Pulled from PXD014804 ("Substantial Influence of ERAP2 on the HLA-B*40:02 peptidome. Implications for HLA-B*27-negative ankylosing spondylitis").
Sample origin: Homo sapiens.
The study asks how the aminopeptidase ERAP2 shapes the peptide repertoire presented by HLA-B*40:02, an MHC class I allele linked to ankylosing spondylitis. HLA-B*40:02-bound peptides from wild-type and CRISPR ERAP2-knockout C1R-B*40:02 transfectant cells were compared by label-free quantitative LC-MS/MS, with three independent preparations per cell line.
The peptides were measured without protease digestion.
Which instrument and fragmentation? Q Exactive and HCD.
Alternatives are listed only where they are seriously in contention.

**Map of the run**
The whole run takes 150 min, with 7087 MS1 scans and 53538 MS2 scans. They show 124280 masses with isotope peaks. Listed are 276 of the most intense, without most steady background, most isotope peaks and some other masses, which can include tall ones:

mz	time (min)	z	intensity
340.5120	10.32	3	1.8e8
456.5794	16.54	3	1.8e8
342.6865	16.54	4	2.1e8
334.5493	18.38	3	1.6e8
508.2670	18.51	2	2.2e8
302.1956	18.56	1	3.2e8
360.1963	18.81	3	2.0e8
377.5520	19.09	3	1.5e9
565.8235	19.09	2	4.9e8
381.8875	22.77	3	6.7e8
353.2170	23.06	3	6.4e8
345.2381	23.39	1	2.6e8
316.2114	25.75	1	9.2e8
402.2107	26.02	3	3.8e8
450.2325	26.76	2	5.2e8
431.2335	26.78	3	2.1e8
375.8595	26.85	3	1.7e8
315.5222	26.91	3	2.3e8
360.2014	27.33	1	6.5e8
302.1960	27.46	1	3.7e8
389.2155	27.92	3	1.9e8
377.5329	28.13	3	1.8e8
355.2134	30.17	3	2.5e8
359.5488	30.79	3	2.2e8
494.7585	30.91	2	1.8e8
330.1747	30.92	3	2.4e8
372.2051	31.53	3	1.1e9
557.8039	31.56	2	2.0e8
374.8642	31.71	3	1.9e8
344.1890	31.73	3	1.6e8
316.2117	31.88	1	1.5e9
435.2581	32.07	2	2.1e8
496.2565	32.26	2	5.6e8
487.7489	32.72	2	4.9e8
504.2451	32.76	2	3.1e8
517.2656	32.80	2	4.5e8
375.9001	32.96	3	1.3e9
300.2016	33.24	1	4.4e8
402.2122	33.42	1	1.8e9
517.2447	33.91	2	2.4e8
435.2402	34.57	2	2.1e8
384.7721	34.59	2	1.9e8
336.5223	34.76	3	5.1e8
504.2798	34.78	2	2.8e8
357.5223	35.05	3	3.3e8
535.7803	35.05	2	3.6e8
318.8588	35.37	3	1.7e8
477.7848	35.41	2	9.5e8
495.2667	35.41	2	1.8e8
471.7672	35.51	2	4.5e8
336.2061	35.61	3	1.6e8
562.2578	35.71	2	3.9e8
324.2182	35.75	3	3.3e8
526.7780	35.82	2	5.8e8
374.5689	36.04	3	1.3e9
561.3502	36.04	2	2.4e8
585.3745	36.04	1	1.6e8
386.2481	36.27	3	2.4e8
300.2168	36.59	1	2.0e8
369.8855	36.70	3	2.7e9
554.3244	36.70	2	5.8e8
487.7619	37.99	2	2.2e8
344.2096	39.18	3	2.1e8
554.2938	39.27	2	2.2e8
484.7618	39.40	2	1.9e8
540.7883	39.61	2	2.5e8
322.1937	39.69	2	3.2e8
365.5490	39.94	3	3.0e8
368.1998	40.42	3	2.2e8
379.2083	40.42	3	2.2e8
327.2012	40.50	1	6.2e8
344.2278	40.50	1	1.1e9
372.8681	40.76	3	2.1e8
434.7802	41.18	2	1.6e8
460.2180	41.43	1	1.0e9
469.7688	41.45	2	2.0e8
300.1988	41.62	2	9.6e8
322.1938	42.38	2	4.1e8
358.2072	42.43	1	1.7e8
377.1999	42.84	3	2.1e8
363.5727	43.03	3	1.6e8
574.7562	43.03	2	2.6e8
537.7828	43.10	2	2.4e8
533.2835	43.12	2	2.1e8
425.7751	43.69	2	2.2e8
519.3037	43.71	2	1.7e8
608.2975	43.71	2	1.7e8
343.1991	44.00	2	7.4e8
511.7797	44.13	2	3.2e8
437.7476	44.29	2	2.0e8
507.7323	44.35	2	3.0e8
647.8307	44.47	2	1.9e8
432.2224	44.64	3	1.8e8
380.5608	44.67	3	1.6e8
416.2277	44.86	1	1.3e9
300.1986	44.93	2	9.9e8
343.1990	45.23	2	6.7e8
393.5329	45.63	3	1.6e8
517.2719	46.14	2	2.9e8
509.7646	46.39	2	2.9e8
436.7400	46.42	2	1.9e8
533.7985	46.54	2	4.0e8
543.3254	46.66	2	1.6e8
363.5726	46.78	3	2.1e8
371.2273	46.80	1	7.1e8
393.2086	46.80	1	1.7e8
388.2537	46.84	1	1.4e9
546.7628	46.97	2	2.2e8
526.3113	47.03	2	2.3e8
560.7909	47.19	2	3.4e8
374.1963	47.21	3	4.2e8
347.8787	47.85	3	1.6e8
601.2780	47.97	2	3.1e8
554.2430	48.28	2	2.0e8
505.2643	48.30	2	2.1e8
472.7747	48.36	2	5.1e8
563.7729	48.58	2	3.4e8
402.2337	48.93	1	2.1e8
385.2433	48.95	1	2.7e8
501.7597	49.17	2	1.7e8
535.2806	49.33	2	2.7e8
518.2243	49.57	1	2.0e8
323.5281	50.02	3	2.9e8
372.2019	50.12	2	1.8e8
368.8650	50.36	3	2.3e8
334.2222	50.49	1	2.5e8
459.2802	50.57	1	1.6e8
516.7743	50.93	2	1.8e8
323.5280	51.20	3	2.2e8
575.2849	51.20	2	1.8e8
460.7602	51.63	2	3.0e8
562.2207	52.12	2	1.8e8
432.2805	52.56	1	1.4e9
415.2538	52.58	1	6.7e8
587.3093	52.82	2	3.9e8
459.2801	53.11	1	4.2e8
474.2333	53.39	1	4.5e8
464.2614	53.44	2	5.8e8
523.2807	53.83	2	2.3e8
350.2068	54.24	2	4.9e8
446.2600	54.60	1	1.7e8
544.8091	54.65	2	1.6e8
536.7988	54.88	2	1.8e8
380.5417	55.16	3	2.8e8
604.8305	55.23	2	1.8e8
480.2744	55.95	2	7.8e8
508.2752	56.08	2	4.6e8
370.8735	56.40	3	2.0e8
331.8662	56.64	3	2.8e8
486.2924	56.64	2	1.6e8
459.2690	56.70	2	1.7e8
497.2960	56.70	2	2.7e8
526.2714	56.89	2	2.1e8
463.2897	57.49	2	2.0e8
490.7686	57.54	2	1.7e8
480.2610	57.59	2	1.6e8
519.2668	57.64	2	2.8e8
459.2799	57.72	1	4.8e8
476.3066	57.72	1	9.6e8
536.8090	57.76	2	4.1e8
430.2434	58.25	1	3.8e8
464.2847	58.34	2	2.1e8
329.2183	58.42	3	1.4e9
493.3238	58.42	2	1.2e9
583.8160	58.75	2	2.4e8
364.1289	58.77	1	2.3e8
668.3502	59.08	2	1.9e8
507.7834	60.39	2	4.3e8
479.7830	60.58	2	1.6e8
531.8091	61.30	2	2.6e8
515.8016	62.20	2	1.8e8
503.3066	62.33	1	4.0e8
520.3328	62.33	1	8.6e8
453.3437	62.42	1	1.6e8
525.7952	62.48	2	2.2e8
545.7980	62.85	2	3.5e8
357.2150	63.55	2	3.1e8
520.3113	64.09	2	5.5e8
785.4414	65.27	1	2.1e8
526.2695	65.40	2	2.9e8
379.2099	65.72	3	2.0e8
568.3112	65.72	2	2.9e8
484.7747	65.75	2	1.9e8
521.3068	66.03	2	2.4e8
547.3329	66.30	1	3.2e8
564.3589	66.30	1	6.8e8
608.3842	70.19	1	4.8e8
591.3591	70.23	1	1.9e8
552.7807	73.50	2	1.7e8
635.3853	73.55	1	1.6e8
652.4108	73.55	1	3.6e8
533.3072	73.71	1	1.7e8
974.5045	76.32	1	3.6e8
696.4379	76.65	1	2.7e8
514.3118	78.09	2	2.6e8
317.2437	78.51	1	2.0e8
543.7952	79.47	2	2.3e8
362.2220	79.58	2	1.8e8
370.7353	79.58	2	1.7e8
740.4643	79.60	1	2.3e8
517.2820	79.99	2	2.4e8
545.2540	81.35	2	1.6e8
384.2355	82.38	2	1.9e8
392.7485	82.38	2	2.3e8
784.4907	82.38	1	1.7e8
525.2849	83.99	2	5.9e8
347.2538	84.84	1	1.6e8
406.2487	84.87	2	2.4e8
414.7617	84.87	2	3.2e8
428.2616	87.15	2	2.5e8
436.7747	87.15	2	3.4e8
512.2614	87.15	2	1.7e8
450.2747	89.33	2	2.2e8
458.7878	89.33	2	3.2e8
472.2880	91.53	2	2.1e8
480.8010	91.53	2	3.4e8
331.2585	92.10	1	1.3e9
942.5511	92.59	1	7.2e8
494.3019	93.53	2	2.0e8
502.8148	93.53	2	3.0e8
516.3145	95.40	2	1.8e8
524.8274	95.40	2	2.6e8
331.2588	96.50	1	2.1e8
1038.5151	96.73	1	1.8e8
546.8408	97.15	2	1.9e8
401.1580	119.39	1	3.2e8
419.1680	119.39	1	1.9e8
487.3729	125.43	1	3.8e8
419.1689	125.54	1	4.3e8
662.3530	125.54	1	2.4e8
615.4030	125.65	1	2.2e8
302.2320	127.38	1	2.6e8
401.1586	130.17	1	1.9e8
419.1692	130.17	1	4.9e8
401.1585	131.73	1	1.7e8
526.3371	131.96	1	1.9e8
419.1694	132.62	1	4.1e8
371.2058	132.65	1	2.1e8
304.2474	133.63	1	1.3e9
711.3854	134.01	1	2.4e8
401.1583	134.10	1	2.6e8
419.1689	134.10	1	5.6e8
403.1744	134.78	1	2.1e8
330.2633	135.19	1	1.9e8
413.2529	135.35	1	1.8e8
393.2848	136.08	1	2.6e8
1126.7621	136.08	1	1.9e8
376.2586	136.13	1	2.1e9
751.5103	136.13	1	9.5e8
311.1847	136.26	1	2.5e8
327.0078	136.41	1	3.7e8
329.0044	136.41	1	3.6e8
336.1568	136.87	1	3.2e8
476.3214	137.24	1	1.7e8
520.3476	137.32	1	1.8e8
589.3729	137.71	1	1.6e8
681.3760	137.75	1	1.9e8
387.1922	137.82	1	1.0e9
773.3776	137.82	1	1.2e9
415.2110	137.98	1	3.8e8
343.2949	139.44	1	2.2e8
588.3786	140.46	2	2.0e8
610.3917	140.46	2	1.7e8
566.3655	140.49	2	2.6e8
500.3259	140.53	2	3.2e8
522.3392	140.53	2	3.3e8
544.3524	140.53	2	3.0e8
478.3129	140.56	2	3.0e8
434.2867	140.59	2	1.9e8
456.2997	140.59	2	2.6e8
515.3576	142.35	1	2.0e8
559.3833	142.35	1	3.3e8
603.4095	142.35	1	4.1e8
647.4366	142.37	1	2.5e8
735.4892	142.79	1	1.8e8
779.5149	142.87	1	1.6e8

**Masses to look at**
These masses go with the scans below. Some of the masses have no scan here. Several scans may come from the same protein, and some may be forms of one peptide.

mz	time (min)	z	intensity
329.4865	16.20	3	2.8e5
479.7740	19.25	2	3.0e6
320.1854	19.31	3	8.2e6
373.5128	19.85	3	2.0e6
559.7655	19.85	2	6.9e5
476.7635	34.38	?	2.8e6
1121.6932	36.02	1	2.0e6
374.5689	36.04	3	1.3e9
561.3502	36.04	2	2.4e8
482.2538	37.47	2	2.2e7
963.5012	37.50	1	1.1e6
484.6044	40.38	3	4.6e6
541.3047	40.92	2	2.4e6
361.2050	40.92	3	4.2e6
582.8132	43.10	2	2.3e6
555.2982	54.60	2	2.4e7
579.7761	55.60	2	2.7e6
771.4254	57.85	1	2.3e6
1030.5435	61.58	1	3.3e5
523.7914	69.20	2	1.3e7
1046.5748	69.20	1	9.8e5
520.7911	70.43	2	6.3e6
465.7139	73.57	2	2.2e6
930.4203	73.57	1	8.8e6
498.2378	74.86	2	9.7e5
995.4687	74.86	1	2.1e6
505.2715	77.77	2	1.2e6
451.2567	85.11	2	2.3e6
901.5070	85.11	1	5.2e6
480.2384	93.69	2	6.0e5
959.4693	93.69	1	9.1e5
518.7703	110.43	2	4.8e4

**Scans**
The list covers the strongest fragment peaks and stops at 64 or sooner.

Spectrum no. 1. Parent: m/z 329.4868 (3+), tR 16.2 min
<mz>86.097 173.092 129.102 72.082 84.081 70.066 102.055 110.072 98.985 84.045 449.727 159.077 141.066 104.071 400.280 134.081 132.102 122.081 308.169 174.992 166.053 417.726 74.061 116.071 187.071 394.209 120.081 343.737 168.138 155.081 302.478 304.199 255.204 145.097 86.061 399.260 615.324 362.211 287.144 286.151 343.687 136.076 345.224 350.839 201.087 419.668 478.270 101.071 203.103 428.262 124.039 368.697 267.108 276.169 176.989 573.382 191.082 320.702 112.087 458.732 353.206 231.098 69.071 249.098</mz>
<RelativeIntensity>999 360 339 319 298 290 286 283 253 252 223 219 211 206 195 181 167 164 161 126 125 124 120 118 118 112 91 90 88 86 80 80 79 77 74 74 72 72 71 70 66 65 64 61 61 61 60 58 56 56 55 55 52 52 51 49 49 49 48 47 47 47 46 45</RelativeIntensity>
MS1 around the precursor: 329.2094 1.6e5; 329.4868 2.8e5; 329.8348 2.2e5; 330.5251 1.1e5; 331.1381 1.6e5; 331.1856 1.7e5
Assignments: y1 +L = 132.102, y3 +RG = 345.224, b2 +GE = 187.071, y4-CH4SO = 428.262, b8-NH3++ = 419.668, a2 = 159.077, imm E-H2O = 84.045, imm L/I = 86.097, imm E = 102.055, imm H = 110.072, imm R-NH3 = 112.087
Sequence: GEHNGM(ox)RGL (confidence 0.80) / another sequence or form (confidence 0.20)
Source protein: Rho GTPase-activating protein 4 (ARHGAP4, P98171), if the peptide is right

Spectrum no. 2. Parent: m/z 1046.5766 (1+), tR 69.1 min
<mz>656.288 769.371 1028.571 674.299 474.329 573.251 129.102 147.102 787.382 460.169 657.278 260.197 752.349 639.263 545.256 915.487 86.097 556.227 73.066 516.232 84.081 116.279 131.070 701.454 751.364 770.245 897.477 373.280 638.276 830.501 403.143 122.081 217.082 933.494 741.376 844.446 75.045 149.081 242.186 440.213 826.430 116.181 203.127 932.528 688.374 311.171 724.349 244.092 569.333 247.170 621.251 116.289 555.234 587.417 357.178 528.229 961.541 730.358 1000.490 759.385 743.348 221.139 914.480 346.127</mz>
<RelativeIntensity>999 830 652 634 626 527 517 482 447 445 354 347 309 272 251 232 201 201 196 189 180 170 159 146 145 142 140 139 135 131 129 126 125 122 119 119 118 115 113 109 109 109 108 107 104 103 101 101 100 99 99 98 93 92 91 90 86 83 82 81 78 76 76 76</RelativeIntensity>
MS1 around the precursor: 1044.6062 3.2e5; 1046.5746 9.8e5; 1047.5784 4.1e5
Assignments: y2 +KL = 260.197, y3 +I = 373.280, y4 +T = 474.329, y5 +I = 587.417, y6 +N = 701.454, y7 +E = 830.501, b2 +SE = 217.082, b3 +E = 346.127, b4 +N = 460.169, b5 +I = 573.251, b6 +T = 674.299, b7 +I = 787.382, b8 +K = 915.487, y2-H2O = 242.186, b5-H2O = 555.234, b5-NH3 = 556.227, b6-H2O = 656.288, b6-NH3 = 657.278, b7-H2O = 769.371, b8-H2O = 897.477, a5 = 545.256, a7 = 759.385, precursor-H2O = 1028.571, int(EN) = 244.092, int(ENI) = 357.178, imm K-NH3 = 84.081, imm L/I = 86.097
Sequence: SEENITIKL (confidence 0.99)
Source protein: DNA mismatch repair protein Msh2 (MSH2, P43246)

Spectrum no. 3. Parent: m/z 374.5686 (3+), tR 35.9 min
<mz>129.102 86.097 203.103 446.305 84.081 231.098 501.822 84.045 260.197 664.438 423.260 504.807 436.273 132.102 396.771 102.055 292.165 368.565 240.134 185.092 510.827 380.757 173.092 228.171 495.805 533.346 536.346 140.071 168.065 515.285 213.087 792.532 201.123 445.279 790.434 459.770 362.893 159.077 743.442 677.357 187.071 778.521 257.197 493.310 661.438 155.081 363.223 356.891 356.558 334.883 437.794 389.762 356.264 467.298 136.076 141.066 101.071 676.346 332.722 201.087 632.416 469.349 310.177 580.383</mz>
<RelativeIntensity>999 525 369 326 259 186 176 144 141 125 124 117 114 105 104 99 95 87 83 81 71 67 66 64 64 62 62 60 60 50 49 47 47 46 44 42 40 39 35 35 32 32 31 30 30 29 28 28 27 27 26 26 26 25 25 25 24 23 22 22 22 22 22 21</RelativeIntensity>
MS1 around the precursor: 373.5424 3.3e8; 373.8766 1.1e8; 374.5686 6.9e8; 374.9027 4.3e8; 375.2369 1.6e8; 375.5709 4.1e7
Assignments: y1 +L = 132.102, y2 +K = 260.197, y3 +Y = 423.260, y4 +I = 536.346, y5 +K = 664.438, y5++ = 332.722, y6 +K = 792.532, y6++ = 396.771, y7++ +V = 446.305, y8++ +E = 510.827, b2 +TE = 231.098, b8++ = 495.805, y7-NH3++ = 437.794, y8-H2O++ = 501.822, b2-H2O = 213.087, a2 = 203.103, precursor-H2O+++ = 368.565, int(VK) = 228.171, int(KK) = 257.197, int(YK) = 292.165, int(VKK) = 356.264, int(VKKI) = 469.349, int(KKIY) = 533.346, imm E-H2O = 84.045, imm K-NH3 = 84.081, imm L/I = 86.097, imm E = 102.055, imm Y = 136.076
Sequence: TEVKKIYKL (confidence 0.99)
Source protein: EKC/KEOPS complex subunit TPRKB (TPRKB, Q9Y3C4)

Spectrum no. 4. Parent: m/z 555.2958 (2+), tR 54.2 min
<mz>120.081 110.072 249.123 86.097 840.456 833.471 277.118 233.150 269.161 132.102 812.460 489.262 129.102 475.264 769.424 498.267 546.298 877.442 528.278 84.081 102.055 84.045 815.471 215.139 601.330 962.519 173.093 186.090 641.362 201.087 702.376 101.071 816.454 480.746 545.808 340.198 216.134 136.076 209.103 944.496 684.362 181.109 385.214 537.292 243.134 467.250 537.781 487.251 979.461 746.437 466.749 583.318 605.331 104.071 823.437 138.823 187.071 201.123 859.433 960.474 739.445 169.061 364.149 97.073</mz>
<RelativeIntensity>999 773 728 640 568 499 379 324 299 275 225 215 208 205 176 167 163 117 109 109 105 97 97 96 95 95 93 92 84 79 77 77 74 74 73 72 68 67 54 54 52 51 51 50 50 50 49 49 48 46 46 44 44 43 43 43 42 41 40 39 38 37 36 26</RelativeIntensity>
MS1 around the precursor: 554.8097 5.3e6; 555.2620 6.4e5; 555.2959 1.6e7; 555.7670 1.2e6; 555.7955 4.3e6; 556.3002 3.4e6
Assignments: y1 +L = 132.102, y2 +T = 233.150, y7 = 746.437, y8 +S = 833.471, y9 +E = 962.519, b2 +FE = 277.118, b3 +S = 364.149, b5 +KL = 605.331, b8 +GSQ = 877.442, y2-H2O = 215.139, y5-H2O = 487.251, y8-H2O = 815.471, y8-NH3 = 816.454, y9-H2O = 944.496, b8-H2O = 859.433, b9-H2O = 960.474, b9-H2O++ = 480.746, a2 = 249.123, int(SK) = 216.134, imm E-H2O = 84.045, imm K-NH3 = 84.081, imm L/I = 86.097, imm Q = 101.071, imm E = 102.055, imm F = 120.081
Sequence: FESKLGSQTL (confidence 0.99)
Source protein: GTPase IMAP family member 2 (GIMAP2, Q9UG22)

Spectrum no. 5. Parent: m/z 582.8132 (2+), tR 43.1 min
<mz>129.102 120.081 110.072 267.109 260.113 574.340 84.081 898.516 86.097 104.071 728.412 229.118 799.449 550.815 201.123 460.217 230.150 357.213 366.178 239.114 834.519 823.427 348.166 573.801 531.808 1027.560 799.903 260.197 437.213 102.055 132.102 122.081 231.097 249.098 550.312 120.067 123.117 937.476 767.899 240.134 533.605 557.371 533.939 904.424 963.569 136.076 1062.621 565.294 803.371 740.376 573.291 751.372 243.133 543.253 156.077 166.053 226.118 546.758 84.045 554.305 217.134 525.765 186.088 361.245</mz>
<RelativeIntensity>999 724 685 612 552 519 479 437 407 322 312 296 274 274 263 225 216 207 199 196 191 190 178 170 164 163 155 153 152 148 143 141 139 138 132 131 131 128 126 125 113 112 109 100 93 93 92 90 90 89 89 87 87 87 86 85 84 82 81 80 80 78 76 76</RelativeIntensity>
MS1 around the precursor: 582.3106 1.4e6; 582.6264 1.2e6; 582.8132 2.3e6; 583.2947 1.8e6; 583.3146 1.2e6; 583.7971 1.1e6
Assignments: y1 +M(ox) = 166.053, y6 = 728.412, y7 +A = 799.449, y8 +V = 898.516, y9 +E = 1027.560, b2 +HE = 267.109, b3 +V = 366.178, b4 +A = 437.213, y2-CH4SO = 201.123, y8-CH4SO = 834.519, b2-H2O = 249.098, b3-H2O = 348.166, a2 = 239.114, precursor-CH4SO++ = 550.815, imm E-H2O = 84.045, imm L/I = 86.097, imm E = 102.055, imm H = 110.072
Sequence: HEVAPPRLVM(ox) (confidence 0.99)
Source protein: Non-receptor tyrosine-protein kinase TYK2 (TYK2, P29597)

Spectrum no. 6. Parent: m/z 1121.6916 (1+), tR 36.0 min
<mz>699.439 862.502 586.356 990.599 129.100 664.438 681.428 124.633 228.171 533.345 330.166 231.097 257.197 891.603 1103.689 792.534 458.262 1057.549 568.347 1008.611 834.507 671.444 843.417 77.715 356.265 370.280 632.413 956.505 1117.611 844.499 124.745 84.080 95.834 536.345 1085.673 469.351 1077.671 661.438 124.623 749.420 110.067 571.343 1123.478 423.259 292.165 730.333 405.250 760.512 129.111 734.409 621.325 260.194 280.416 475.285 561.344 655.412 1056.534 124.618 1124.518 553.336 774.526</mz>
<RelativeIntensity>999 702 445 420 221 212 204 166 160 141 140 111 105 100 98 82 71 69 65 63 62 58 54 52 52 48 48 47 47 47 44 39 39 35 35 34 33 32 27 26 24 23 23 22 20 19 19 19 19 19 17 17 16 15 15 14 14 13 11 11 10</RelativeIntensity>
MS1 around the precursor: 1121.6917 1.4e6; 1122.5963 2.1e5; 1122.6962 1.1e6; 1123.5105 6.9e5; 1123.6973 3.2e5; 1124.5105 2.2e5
The same neutral mass as scan 3, at another charge and at about the same time. Shared peaks include that scan's b2, y2, y3, y4, y5 and y6.
Assignments: y2 +KL = 260.194, y3 +Y = 423.259, y4 +I = 536.345, y5 +K = 664.438, y6 +K = 792.534, y7 +V = 891.603, b2 +TE = 231.097, b3 +V = 330.166, b4 +K = 458.262, b5 +K = 586.356, b6 +I = 699.439, b7 +Y = 862.502, b8 +K = 990.599, y3-H2O = 405.250, b5-H2O = 568.347, b6-H2O = 681.428, b7-H2O = 844.499, a6 = 671.444, a7 = 834.507, precursor-H2O = 1103.689, int(VK) = 228.171, int(KK) = 257.197, int(YK) = 292.165, int(VKK) = 356.265, int(KKI) = 370.280, int(VKKI) = 469.351, int(KKIY) = 533.345, imm K-NH3 = 84.080
Sequence: TEVKKIYKL (confidence 0.99)
Source protein: EKC/KEOPS complex subunit TPRKB (TPRKB, Q9Y3C4)

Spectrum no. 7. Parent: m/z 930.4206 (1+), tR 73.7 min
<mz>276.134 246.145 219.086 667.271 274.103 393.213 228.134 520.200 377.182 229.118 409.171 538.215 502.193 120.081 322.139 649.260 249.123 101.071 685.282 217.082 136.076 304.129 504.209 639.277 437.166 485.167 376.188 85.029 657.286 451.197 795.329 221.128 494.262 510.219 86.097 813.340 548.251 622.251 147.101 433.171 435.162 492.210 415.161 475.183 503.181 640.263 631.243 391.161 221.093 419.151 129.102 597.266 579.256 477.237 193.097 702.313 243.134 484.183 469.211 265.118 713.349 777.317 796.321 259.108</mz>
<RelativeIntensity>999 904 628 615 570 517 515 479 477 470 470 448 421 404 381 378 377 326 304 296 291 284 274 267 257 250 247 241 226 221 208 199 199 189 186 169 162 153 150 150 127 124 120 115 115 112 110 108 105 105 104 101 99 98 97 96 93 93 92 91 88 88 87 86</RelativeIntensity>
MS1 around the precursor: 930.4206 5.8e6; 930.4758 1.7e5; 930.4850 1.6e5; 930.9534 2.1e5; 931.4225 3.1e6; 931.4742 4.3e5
Assignments: y2 +QV = 246.145, y3 +F = 393.213, y4 +T = 494.262, b2 +SE = 217.082, b3 +G = 274.103, b4 +Y = 437.166, b5 +T = 538.215, b6 +F = 685.282, b7 +Q = 813.340, y2-H2O = 228.134, y4-NH3 = 477.237, b4-H2O = 419.151, b5-H2O = 520.200, b6-H2O = 667.271, b7-H2O = 795.329, b7-NH3 = 796.321, a4 = 409.171, a5 = 510.219, a6 = 657.286, int(GYT-H2O) = 304.129, int(GYT) = 322.139, int(TFQ) = 377.182, int(GYTF) = 469.211, imm Q = 101.071, imm F = 120.081, imm Y = 136.076
Sequence: SEGYTFQV (confidence 0.99)
Source protein: Importin subunit alpha-1 (KPNA2, P52292)

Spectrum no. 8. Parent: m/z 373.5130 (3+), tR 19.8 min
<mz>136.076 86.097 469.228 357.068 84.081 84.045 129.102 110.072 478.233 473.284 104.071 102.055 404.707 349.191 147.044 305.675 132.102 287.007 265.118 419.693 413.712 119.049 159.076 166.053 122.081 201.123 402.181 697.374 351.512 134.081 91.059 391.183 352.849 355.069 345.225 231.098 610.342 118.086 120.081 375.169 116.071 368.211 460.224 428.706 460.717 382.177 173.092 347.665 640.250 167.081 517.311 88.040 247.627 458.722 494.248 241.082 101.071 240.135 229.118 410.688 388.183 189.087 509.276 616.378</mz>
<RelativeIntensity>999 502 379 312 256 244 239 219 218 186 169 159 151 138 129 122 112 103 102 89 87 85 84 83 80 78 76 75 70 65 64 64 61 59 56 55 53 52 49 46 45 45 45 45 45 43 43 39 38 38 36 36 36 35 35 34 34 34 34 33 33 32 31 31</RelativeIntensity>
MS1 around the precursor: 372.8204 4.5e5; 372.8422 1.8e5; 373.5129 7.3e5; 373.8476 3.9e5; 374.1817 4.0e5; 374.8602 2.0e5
Assignments: y1 +V = 118.086, y3 +RA = 345.225, y4 +Q = 473.284, y5 +H = 610.342, y5++ = 305.675, y6 +S = 697.374, y6++ = 349.191, y7++ +E = 413.712, y8++ +E = 478.233, y7-H2O++ = 404.707, y8-H2O++ = 469.228, a2 = 265.118, imm E-H2O = 84.045, imm Q = 101.071, imm E = 102.055, imm H = 110.072, imm Y = 136.076
Sequence: YEESHQRAV (confidence 0.99)
Source protein: E3 ubiquitin-protein ligase TTC3 (TTC3, P53804)

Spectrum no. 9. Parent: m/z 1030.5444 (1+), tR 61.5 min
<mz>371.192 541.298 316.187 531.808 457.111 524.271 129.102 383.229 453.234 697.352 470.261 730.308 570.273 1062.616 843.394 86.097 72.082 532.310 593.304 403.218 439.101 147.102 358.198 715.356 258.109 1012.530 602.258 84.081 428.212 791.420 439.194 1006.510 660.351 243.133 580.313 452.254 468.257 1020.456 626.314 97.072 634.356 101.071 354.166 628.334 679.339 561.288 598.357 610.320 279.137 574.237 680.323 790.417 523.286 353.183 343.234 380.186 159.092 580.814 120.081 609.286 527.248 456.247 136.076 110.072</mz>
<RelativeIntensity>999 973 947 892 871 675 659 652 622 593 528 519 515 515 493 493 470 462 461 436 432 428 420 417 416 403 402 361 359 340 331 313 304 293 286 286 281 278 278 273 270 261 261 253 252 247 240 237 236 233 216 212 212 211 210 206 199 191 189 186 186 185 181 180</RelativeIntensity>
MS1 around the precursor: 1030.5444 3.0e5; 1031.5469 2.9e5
Assignments: y3 +PSL = 316.187, y4 +S = 403.218, y6 +AS = 561.288, y7 +V = 660.351, b2 +QE = 258.109, b3 +I = 371.192, b4 +V = 470.261, b5 +A = 541.298, b6 +S = 628.334, b7 +S = 715.356, b5-H2O = 523.286, b5-NH3 = 524.271, b6-H2O = 610.320, b7-H2O = 697.352, a1 = 101.071, precursor-H2O = 1012.530, imm V = 72.082, imm L/I = 86.097
Sequence: QEIVASSPSL (confidence 0.99)
Source protein: DNA primase large subunit (PRIM2, P49643)

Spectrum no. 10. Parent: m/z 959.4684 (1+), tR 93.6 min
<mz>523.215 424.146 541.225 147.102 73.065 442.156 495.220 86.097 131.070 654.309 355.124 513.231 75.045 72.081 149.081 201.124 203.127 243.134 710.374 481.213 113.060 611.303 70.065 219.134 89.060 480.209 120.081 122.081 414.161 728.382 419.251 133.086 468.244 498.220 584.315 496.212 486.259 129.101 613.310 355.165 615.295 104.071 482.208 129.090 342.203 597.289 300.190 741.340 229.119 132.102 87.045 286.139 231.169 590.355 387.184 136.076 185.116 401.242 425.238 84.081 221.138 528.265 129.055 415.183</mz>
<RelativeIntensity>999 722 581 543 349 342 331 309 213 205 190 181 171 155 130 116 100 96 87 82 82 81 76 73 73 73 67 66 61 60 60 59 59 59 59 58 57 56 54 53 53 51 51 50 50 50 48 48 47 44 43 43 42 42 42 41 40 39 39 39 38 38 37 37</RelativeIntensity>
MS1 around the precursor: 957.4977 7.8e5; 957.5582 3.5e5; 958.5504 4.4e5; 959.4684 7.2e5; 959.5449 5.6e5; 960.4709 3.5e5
Assignments: y1 +L = 132.102, y2 +S = 219.134, y4 +LS = 419.251, b3 +(pyro)-QEN = 355.124, b4 +S = 442.156, b5 +V = 541.225, b6 +L = 654.309, b7 +S = 741.340, y2-H2O = 201.124, y4-H2O = 401.242, b4-H2O = 424.146, b5-H2O = 523.215, a4 = 414.161, a5 = 513.231, int(SVL) = 300.190, imm V = 72.081, imm L/I = 86.097
Sequence: (pyro)-QENSVLSSL (confidence 0.99)
Source protein: Renin receptor (ATP6AP2, O75787)

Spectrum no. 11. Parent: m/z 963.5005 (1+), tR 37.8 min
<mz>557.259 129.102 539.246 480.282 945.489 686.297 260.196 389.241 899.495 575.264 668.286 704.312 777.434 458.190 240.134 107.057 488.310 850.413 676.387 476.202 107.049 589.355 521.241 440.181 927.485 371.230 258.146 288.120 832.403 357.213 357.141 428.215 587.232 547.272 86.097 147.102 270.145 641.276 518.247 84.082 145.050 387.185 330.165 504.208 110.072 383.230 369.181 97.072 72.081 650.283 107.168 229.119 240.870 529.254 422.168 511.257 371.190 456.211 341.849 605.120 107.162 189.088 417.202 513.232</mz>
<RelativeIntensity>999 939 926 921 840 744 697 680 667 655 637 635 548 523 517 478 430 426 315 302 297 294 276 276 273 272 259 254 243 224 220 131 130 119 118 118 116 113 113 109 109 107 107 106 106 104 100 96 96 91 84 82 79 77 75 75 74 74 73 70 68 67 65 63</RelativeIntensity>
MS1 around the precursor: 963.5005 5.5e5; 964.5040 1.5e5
Assignments: y2 +KL = 260.196, y3 +E = 389.241, y4 +V = 488.310, y5 +T = 589.355, y6 +S = 676.387, y7 +T = 777.434, b3 +GET = 288.120, b5 +ST = 476.202, b6 +V = 575.264, b7 +E = 704.312, b8 +K = 832.403, y3-H2O = 371.230, b4-H2O = 357.141, b5-H2O = 458.190, b6-H2O = 557.259, b7-H2O = 686.297, a6 = 547.272, precursor-H2O = 945.489, int(TS) = 189.088, int(VE) = 229.119, int(EK-H2O) = 240.134, int(EK) = 258.146, int(TVE) = 330.165, int(VEK) = 357.213, imm V = 72.081, imm K-NH3 = 84.082, imm L/I = 86.097
Sequence: GETSTVEKL (confidence 0.99)
Source protein: NF-kappa-B inhibitor beta (NFKBIB, Q15653)

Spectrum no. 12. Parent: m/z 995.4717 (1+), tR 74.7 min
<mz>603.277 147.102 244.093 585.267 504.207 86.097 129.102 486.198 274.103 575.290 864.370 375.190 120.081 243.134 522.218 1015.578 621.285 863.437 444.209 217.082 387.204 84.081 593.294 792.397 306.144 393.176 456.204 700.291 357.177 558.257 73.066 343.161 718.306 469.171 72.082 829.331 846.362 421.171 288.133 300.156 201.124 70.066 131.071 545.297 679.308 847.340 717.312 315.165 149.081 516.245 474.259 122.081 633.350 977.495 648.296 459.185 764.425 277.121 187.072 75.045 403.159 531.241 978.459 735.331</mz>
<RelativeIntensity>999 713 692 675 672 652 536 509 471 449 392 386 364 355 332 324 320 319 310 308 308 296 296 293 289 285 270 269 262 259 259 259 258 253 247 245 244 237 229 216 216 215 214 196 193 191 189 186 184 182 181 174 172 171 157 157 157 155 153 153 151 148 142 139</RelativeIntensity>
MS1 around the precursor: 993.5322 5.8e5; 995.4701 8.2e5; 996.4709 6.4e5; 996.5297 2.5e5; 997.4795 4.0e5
Assignments: y3 +NEI = 375.190, y4 +V = 474.259, b2 +SE = 217.082, b3 +G = 274.103, b4 +F = 421.171, b5 +T = 522.218, b6 +V = 621.285, b7 +N = 735.331, b8 +E = 864.370, y2-H2O = 243.134, y3-H2O = 357.177, b4-H2O = 403.159, b5-H2O = 504.207, b6-H2O = 603.277, b7-H2O = 717.312, b7-NH3 = 718.306, b8-H2O = 846.362, b8-NH3 = 847.340, a4 = 393.176, a6 = 593.294, int(GFT-H2O) = 288.133, int(GFT) = 306.144, int(TVN) = 315.165, int(VNE) = 343.161, int(TVNE) = 444.209, imm V = 72.082, imm L/I = 86.097, imm F = 120.081
Sequence: SEGFTVNEI (confidence 0.99)
Source protein: Proteasomal ATPase-associated factor 1 (PAAF1, Q9BRP4)

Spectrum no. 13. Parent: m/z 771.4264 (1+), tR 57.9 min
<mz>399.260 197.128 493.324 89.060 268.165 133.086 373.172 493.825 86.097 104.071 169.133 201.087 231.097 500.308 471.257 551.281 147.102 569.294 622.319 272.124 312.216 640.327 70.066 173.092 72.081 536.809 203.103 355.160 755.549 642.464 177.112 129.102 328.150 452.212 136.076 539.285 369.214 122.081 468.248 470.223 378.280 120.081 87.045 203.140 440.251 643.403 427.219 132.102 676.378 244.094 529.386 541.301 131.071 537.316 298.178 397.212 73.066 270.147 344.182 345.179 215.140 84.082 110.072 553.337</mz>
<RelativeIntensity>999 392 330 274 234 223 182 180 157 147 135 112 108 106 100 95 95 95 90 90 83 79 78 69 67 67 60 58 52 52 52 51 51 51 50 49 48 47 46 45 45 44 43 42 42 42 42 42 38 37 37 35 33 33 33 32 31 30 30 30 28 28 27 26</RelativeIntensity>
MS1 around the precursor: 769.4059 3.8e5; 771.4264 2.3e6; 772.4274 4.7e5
Assignments: y1 +L = 132.102, y2 +A = 203.140, y4 +PV = 399.260, y5 +T = 500.308, b2 +AE = 201.087, b3 +A = 272.124, b4 +T = 373.172, b5 +P = 470.223, b6 +V = 569.294, b7 +A = 640.327, y6-H2O = 553.337, b4-H2O = 355.160, b5-H2O = 452.212, b6-H2O = 551.281, b7-H2O = 622.319, a2 = 173.092, a4 = 345.179, a6 = 541.301, int(PV-CO) = 169.133, int(PV) = 197.128, int(PVA) = 268.165, int(ATP) = 270.147, int(TPV) = 298.178, int(ATPV) = 369.214, imm P = 70.066, imm V = 72.081, imm L/I = 86.097
Sequence: AEATPVAL (confidence 0.99)
Source protein: Coiled-coil domain-containing protein 97 (CCDC97, Q96F63)

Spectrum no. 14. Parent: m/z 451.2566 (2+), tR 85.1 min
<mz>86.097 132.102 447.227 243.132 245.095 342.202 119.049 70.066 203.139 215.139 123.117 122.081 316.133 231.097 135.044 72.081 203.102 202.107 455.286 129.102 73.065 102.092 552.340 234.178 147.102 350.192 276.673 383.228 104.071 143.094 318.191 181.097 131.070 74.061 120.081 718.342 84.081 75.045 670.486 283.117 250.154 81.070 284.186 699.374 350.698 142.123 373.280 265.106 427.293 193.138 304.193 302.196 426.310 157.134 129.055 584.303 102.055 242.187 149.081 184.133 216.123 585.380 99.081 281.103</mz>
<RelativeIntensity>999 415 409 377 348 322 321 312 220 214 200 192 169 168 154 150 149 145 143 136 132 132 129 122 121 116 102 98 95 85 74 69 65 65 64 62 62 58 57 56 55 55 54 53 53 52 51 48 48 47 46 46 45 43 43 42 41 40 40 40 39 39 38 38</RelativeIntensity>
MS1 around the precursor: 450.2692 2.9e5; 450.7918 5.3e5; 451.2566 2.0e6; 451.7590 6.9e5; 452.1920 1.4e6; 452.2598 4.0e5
Assignments: y1 +L = 132.102, y2 +A = 203.139, y4 +PM(ox) = 447.227, b2 +LE = 243.132, b3 +V = 342.202, b4 +I = 455.286, b5 +P = 552.340, b6 +M(ox) = 699.374, y4-CH4SO = 383.228, a2 = 215.139, a4 = 427.293, int(PM(ox)) = 245.095, int(PM(ox)A) = 316.133, imm P = 70.066, imm V = 72.081, imm L/I = 86.097, imm E = 102.055
Sequence: LEVIPM(ox)AL (confidence 0.99)
Source protein: T-complex protein 1 subunit epsilon (CCT5, P48643)

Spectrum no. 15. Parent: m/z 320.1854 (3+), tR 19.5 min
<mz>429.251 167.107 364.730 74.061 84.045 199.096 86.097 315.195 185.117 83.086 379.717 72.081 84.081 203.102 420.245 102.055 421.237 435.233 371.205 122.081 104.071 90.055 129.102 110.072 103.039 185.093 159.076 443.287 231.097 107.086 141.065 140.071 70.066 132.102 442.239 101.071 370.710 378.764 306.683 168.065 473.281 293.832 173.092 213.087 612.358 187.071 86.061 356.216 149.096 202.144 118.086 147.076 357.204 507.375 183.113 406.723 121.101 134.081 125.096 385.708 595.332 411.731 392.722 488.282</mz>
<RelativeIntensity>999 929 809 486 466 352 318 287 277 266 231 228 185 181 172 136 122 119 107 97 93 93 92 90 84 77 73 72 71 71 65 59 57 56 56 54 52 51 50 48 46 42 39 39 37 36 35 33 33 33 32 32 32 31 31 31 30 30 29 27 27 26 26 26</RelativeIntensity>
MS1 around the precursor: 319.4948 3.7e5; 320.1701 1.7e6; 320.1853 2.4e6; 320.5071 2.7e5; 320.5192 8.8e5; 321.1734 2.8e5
Assignments: y1 +V = 118.086, y4 +ARQ = 473.281, y5++ +R = 315.195, y6++ +V = 364.730, y7++ +E = 429.251, b2 +TE = 231.097, b6++ = 357.204, b7++ +Q = 421.237, y5-NH3 = 612.358, y5-NH3++ = 306.683, y6-NH3++ = 356.216, y7-H2O++ = 420.245, b2-H2O = 213.087, a1 = 74.061, a2 = 203.102, imm V = 72.081, imm E-H2O = 84.045, imm Q = 101.071, imm E = 102.055
Sequence: TEVRARQV (confidence 0.99)
Source protein: T-complex protein 1 subunit epsilon (CCT5, P48643)

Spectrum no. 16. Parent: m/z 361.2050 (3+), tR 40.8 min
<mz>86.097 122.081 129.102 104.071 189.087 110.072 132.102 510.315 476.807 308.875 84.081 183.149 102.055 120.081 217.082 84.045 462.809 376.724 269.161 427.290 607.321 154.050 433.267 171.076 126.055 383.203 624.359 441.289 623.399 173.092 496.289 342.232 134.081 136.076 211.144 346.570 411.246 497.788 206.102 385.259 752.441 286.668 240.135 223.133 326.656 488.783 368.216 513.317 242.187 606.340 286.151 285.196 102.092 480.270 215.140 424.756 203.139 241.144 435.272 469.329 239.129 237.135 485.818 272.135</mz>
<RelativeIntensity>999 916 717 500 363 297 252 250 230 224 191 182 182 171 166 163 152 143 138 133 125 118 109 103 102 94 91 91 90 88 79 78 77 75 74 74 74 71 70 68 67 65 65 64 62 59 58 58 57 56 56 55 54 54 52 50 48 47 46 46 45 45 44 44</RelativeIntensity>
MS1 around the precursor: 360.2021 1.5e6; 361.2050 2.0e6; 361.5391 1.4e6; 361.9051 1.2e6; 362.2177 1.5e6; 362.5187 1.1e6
Assignments: y1 +L = 132.102, y2 +H = 269.161, y3 +N = 383.203, y4 +I = 496.289, y6 +KQ = 752.441, y6++ = 376.724, y7++ +I = 433.267, y8++ +E = 497.788, b2 +SE = 217.082, y4-NH3++ = 240.135, y5-NH3 = 607.321, y7-NH3++ = 424.756, y8-H2O++ = 488.783, a2 = 189.087, imm E-H2O = 84.045, imm K-NH3 = 84.081, imm L/I = 86.097, imm E = 102.055, imm H = 110.072
Sequence: SEIKQINHL (confidence 0.99)
Source protein: E3 SUMO-protein ligase KIAA1586 (KIAA1586, Q9HCI6)

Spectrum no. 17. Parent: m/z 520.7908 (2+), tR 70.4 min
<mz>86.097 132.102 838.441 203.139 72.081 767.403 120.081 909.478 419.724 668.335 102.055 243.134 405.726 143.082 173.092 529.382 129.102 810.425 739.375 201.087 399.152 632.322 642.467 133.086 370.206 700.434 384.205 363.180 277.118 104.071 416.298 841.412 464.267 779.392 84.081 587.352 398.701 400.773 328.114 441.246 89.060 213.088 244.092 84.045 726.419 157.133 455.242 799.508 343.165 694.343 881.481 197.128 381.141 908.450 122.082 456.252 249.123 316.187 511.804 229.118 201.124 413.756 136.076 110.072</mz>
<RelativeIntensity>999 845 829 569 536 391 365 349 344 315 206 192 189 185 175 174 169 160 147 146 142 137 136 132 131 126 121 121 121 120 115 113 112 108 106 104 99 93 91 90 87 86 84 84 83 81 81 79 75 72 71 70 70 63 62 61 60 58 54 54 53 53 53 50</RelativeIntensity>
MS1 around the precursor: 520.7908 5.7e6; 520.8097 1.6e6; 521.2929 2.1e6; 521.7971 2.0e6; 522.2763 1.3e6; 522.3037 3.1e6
Assignments: y1 +L = 132.102, y2 +A = 203.139, b4 = 456.252, b6 +PD = 668.335, b7 +V = 767.403, b7++ = 384.205, b8 +A = 838.441, b8++ = 419.724, b9 +A = 909.478, b9++ = 455.242, a9 = 881.481, int(AA) = 143.082, int(PD) = 213.088, imm V = 72.081, imm E-H2O = 84.045, imm L/I = 86.097, imm E = 102.055
Sequence: GERIPDVAAL (confidence 0.98)
Source protein: Renin receptor (ATP6AP2, O75787)

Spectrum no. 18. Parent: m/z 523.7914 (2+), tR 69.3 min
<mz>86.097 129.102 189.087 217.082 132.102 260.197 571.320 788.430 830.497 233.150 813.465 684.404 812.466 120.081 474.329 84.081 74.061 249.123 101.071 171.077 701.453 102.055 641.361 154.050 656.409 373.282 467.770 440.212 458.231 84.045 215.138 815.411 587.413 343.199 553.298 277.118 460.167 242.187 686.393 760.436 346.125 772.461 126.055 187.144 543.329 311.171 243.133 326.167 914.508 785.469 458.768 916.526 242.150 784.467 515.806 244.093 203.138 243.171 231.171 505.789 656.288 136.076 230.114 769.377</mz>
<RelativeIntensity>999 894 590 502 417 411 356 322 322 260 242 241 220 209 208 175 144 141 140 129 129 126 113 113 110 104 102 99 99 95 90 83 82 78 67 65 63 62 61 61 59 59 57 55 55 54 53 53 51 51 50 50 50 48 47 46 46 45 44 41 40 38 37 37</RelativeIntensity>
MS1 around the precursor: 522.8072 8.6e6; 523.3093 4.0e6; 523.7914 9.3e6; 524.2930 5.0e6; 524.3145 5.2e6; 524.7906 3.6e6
Same neutral mass as scan 2, in a different charge state and at about the same time. The peaks in common include that scan's b3, b4, y2, y3, y4, y5, y6 and y7.
Assignments: y1 +L = 132.102, y2 +K = 260.197, y3 +I = 373.282, y4 +T = 474.329, y5 +I = 587.413, y6 +N = 701.453, y7 +E = 830.497, b2 +SE = 217.082, b3 +E = 346.125, b4 +N = 460.167, y2-H2O = 242.187, y2-NH3 = 243.171, y7-NH3 = 813.465, b6-H2O = 656.288, b7-H2O = 769.377, a2 = 189.087, int(IT-CO) = 187.144, int(IT) = 215.138, int(EN) = 244.093, imm T = 74.061, imm E-H2O = 84.045, imm K-NH3 = 84.081, imm L/I = 86.097, imm E = 102.055
Sequence: SEENITIKL (confidence 0.99)
Source protein: DNA mismatch repair protein Msh2 (MSH2, P43246)

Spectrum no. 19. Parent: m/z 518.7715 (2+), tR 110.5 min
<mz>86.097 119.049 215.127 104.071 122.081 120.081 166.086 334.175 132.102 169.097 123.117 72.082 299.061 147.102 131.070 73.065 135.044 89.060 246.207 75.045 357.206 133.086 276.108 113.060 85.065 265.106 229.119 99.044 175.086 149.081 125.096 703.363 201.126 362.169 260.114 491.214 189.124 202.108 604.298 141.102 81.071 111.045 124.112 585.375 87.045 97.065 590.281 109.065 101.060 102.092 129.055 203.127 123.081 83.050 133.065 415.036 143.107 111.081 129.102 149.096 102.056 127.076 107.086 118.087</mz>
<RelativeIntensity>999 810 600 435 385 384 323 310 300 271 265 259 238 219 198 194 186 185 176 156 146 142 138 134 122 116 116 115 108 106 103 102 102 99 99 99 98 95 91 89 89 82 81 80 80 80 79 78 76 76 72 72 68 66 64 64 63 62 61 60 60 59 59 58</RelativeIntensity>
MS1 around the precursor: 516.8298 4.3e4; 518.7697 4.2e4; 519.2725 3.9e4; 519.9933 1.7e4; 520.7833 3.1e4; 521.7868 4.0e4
Assignments: y1 +F = 166.086, y3 +PA = 334.175, b2 +VE = 229.119, b4 +FD = 491.214, b5 +V = 590.281, b6 +L = 703.363, a2 = 201.126, int(FDV) = 362.169, imm V = 72.082, imm L/I = 86.097, imm E = 102.056, imm F = 120.081
Sequence: VEFDVLPAF (confidence 0.98)
Source protein: 2'-5'-oligoadenylate synthase 1 (OAS1, P00973)

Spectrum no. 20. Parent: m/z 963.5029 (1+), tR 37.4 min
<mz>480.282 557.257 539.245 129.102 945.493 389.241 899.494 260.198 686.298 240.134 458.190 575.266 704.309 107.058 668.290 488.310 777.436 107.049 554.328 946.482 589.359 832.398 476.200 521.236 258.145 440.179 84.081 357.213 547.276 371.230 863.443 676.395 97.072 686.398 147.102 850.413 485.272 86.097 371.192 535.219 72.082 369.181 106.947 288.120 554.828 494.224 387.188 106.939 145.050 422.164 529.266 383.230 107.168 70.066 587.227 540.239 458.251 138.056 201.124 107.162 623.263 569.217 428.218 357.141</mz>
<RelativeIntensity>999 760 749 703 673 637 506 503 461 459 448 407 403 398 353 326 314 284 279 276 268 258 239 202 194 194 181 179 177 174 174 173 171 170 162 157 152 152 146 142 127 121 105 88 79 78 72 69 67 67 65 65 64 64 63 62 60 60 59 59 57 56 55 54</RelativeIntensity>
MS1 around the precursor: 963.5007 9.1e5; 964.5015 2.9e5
The same precursor as scan 11 and at about the same time. The peaks in common include that scan's b7, b8, y2, y3, y4, y5, y6 and y7.
Assignments: y2 +KL = 260.198, y3 +E = 389.241, y4 +V = 488.310, y5 +T = 589.359, y6 +S = 676.395, y7 +T = 777.436, b3 +GET = 288.120, b5 +ST = 476.200, b6 +V = 575.266, b7 +E = 704.309, b8 +K = 832.398, y3-H2O = 371.230, b4-H2O = 357.141, b5-H2O = 458.190, b6-H2O = 557.257, b7-H2O = 686.298, a6 = 547.276, precursor-H2O = 945.493, precursor-NH3 = 946.482, int(TV) = 201.124, int(EK-H2O) = 240.134, int(EK) = 258.145, int(VEK) = 357.213, imm V = 72.082, imm K-NH3 = 84.081, imm L/I = 86.097
Sequence: GETSTVEKL (confidence 0.99)
Source protein: NF-kappa-B inhibitor beta (NFKBIB, Q15653)

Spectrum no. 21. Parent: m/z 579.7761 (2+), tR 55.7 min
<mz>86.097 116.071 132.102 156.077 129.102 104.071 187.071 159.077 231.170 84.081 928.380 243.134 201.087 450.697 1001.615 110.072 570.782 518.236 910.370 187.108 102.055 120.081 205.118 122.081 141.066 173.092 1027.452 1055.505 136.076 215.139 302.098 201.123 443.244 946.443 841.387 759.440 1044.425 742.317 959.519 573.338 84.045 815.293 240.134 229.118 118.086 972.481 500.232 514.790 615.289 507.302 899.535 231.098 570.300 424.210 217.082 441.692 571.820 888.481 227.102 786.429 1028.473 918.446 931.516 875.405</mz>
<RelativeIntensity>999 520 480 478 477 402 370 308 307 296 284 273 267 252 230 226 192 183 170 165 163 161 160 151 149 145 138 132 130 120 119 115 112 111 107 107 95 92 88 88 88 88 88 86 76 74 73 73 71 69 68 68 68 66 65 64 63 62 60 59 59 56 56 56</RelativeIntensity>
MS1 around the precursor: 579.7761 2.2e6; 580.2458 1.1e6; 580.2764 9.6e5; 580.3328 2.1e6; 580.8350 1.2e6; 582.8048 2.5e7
Assignments: y1 +L = 132.102, y2 +V = 231.170, y9 = 972.481, b2 +GE = 187.071, b3 +D = 302.098, b8 = 815.293, b9 +I = 928.380, b10 +V = 1027.452, b9-H2O = 910.370, a2 = 159.077, imm E-H2O = 84.045, imm L/I = 86.097, imm E = 102.055, imm H = 110.072
Sequence: GEDAM(ox)GHTIVL (confidence 0.99)
Source protein: GTPase IMAP family member 2 (GIMAP2, Q9UG22)

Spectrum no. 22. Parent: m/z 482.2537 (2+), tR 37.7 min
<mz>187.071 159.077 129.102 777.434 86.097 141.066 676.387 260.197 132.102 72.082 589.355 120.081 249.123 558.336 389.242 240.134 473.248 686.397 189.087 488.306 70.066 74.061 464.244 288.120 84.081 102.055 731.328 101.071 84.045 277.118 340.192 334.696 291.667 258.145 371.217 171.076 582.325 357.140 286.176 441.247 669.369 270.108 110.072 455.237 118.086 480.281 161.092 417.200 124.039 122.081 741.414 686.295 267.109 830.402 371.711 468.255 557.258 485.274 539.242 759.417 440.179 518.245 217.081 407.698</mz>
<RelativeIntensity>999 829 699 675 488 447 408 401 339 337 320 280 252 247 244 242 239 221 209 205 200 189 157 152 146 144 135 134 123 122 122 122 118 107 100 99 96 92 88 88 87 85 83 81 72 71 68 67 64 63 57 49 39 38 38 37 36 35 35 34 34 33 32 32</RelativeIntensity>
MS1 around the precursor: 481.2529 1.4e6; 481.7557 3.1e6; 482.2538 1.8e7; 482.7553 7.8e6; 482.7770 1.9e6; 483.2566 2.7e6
The same neutral mass as scan 11, at another charge and at about the same time. Shared peaks include scan 11's b3, y2, y3, y4, y5, y6 and y7.
Assignments: y1 +L = 132.102, y2 +K = 260.197, y3 +E = 389.242, y4 +V = 488.306, y5 +T = 589.355, y6 +S = 676.387, y7 +T = 777.434, b2 +GE = 187.071, b3 +T = 288.120, y5-H2O++ = 286.176, y7-H2O = 759.417, b3-H2O = 270.108, b4-H2O = 357.140, b6-H2O = 557.258, b7-H2O = 686.295, b8-H2O++ = 407.698, a2 = 159.077, precursor-H2O++ = 473.248, int(TS-CO) = 161.092, int(TS-H2O) = 171.076, int(TS) = 189.087, int(EK-H2O) = 240.134, int(EK) = 258.145, int(STVE) = 417.200, imm V = 72.082, imm T = 74.061, imm E-H2O = 84.045, imm K-NH3 = 84.081, imm L/I = 86.097, imm E = 102.055
Sequence: GETSTVEKL (confidence 0.95)
Source protein: NF-kappa-B inhibitor beta (NFKBIB, Q15653)

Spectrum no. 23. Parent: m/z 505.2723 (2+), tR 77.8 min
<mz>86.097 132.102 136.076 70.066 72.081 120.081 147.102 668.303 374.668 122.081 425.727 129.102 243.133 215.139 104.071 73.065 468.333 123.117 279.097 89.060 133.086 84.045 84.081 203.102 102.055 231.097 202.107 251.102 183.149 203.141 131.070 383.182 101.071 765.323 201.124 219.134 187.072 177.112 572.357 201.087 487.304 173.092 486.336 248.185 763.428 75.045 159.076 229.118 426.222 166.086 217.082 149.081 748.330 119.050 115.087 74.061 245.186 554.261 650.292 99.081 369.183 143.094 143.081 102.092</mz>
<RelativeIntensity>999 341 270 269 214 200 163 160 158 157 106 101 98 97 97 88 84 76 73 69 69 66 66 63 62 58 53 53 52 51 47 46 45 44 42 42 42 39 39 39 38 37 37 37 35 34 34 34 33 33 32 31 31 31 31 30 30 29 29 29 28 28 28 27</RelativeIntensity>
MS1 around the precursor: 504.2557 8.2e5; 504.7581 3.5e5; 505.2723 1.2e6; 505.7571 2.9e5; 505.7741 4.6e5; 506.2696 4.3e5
Assignments: y1 +I = 132.102, y2 +I = 245.186, b2 +YD = 279.097, b4 +FK = 554.261, b5 +N = 668.303, b6++ +P = 383.182, b5-H2O = 650.292, b6-NH3 = 748.330, b6-NH3++ = 374.668, a2 = 251.102, imm P = 70.066, imm K-NH3 = 84.081, imm L/I = 86.097, imm F = 120.081, imm Y = 136.076
Sequence: YDFKNPII (confidence 0.98)
Source protein: 2'-5'-oligoadenylate synthase 1 (OAS1, P00973)

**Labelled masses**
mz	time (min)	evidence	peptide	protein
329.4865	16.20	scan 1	GEHNGM(ox)RGL (uncertain)	ARHGAP4, if the peptide is right
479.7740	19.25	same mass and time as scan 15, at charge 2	TEVRARQV	CCT5
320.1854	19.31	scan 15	TEVRARQV	CCT5
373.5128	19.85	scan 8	YEESHQRAV	TTC3
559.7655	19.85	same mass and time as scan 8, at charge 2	YEESHQRAV	TTC3
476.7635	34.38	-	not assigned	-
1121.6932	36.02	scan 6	TEVKKIYKL	TPRKB
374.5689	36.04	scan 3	TEVKKIYKL	TPRKB
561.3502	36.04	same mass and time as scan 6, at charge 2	TEVKKIYKL	TPRKB
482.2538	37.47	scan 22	GETSTVEKL	NFKBIB
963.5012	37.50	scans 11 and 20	GETSTVEKL	NFKBIB
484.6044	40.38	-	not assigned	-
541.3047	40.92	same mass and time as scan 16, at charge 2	SEIKQINHL	KIAA1586
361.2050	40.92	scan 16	SEIKQINHL	KIAA1586
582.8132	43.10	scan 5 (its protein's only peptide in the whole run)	HEVAPPRLVM(ox)	TYK2 (rests on one peptide)
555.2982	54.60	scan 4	FESKLGSQTL	GIMAP2
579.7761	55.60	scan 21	GEDAM(ox)GHTIVL	GIMAP2
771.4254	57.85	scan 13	AEATPVAL	CCDC97
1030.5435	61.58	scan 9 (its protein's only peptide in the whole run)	QEIVASSPSL	PRIM2 (rests on one peptide)
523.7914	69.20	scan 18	SEENITIKL	MSH2
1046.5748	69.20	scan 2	SEENITIKL	MSH2
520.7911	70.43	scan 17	GERIPDVAAL	ATP6AP2
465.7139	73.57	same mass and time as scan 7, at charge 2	SEGYTFQV	KPNA2
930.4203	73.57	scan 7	SEGYTFQV	KPNA2
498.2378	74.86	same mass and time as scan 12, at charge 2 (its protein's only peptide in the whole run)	SEGFTVNEI	PAAF1 (rests on one peptide)
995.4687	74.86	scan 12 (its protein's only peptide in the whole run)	SEGFTVNEI	PAAF1 (rests on one peptide)
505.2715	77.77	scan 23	YDFKNPII	OAS1
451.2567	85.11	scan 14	LEVIPM(ox)AL	CCT5
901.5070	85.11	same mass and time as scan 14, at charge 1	LEVIPM(ox)AL	CCT5
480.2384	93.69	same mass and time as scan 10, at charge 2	(pyro)-QENSVLSSL	ATP6AP2
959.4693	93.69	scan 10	(pyro)-QENSVLSSL	ATP6AP2
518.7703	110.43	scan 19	VEFDVLPAF	OAS1

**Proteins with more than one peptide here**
- Scans 4 and 21: 2 peptides of GTPase IMAP family member 2 (GIMAP2, Q9UG22). These scans cover residues 48-57 and 134-144 of its 337 residues.
- Scans 10 and 17: 2 peptides of Renin receptor (ATP6AP2, O75787). These scans cover residues 39-48 and 160-168 of its 350 residues.
- Scans 14 and 15: 2 peptides of T-complex protein 1 subunit epsilon (CCT5, P48643). These scans cover residues 455-462 and 475-482 of its 541 residues.
- Scans 19 and 23: 2 peptides of 2'-5'-oligoadenylate synthase 1 (OAS1, P00973). These scans cover residues 145-153 and 276-283 of its 400 residues.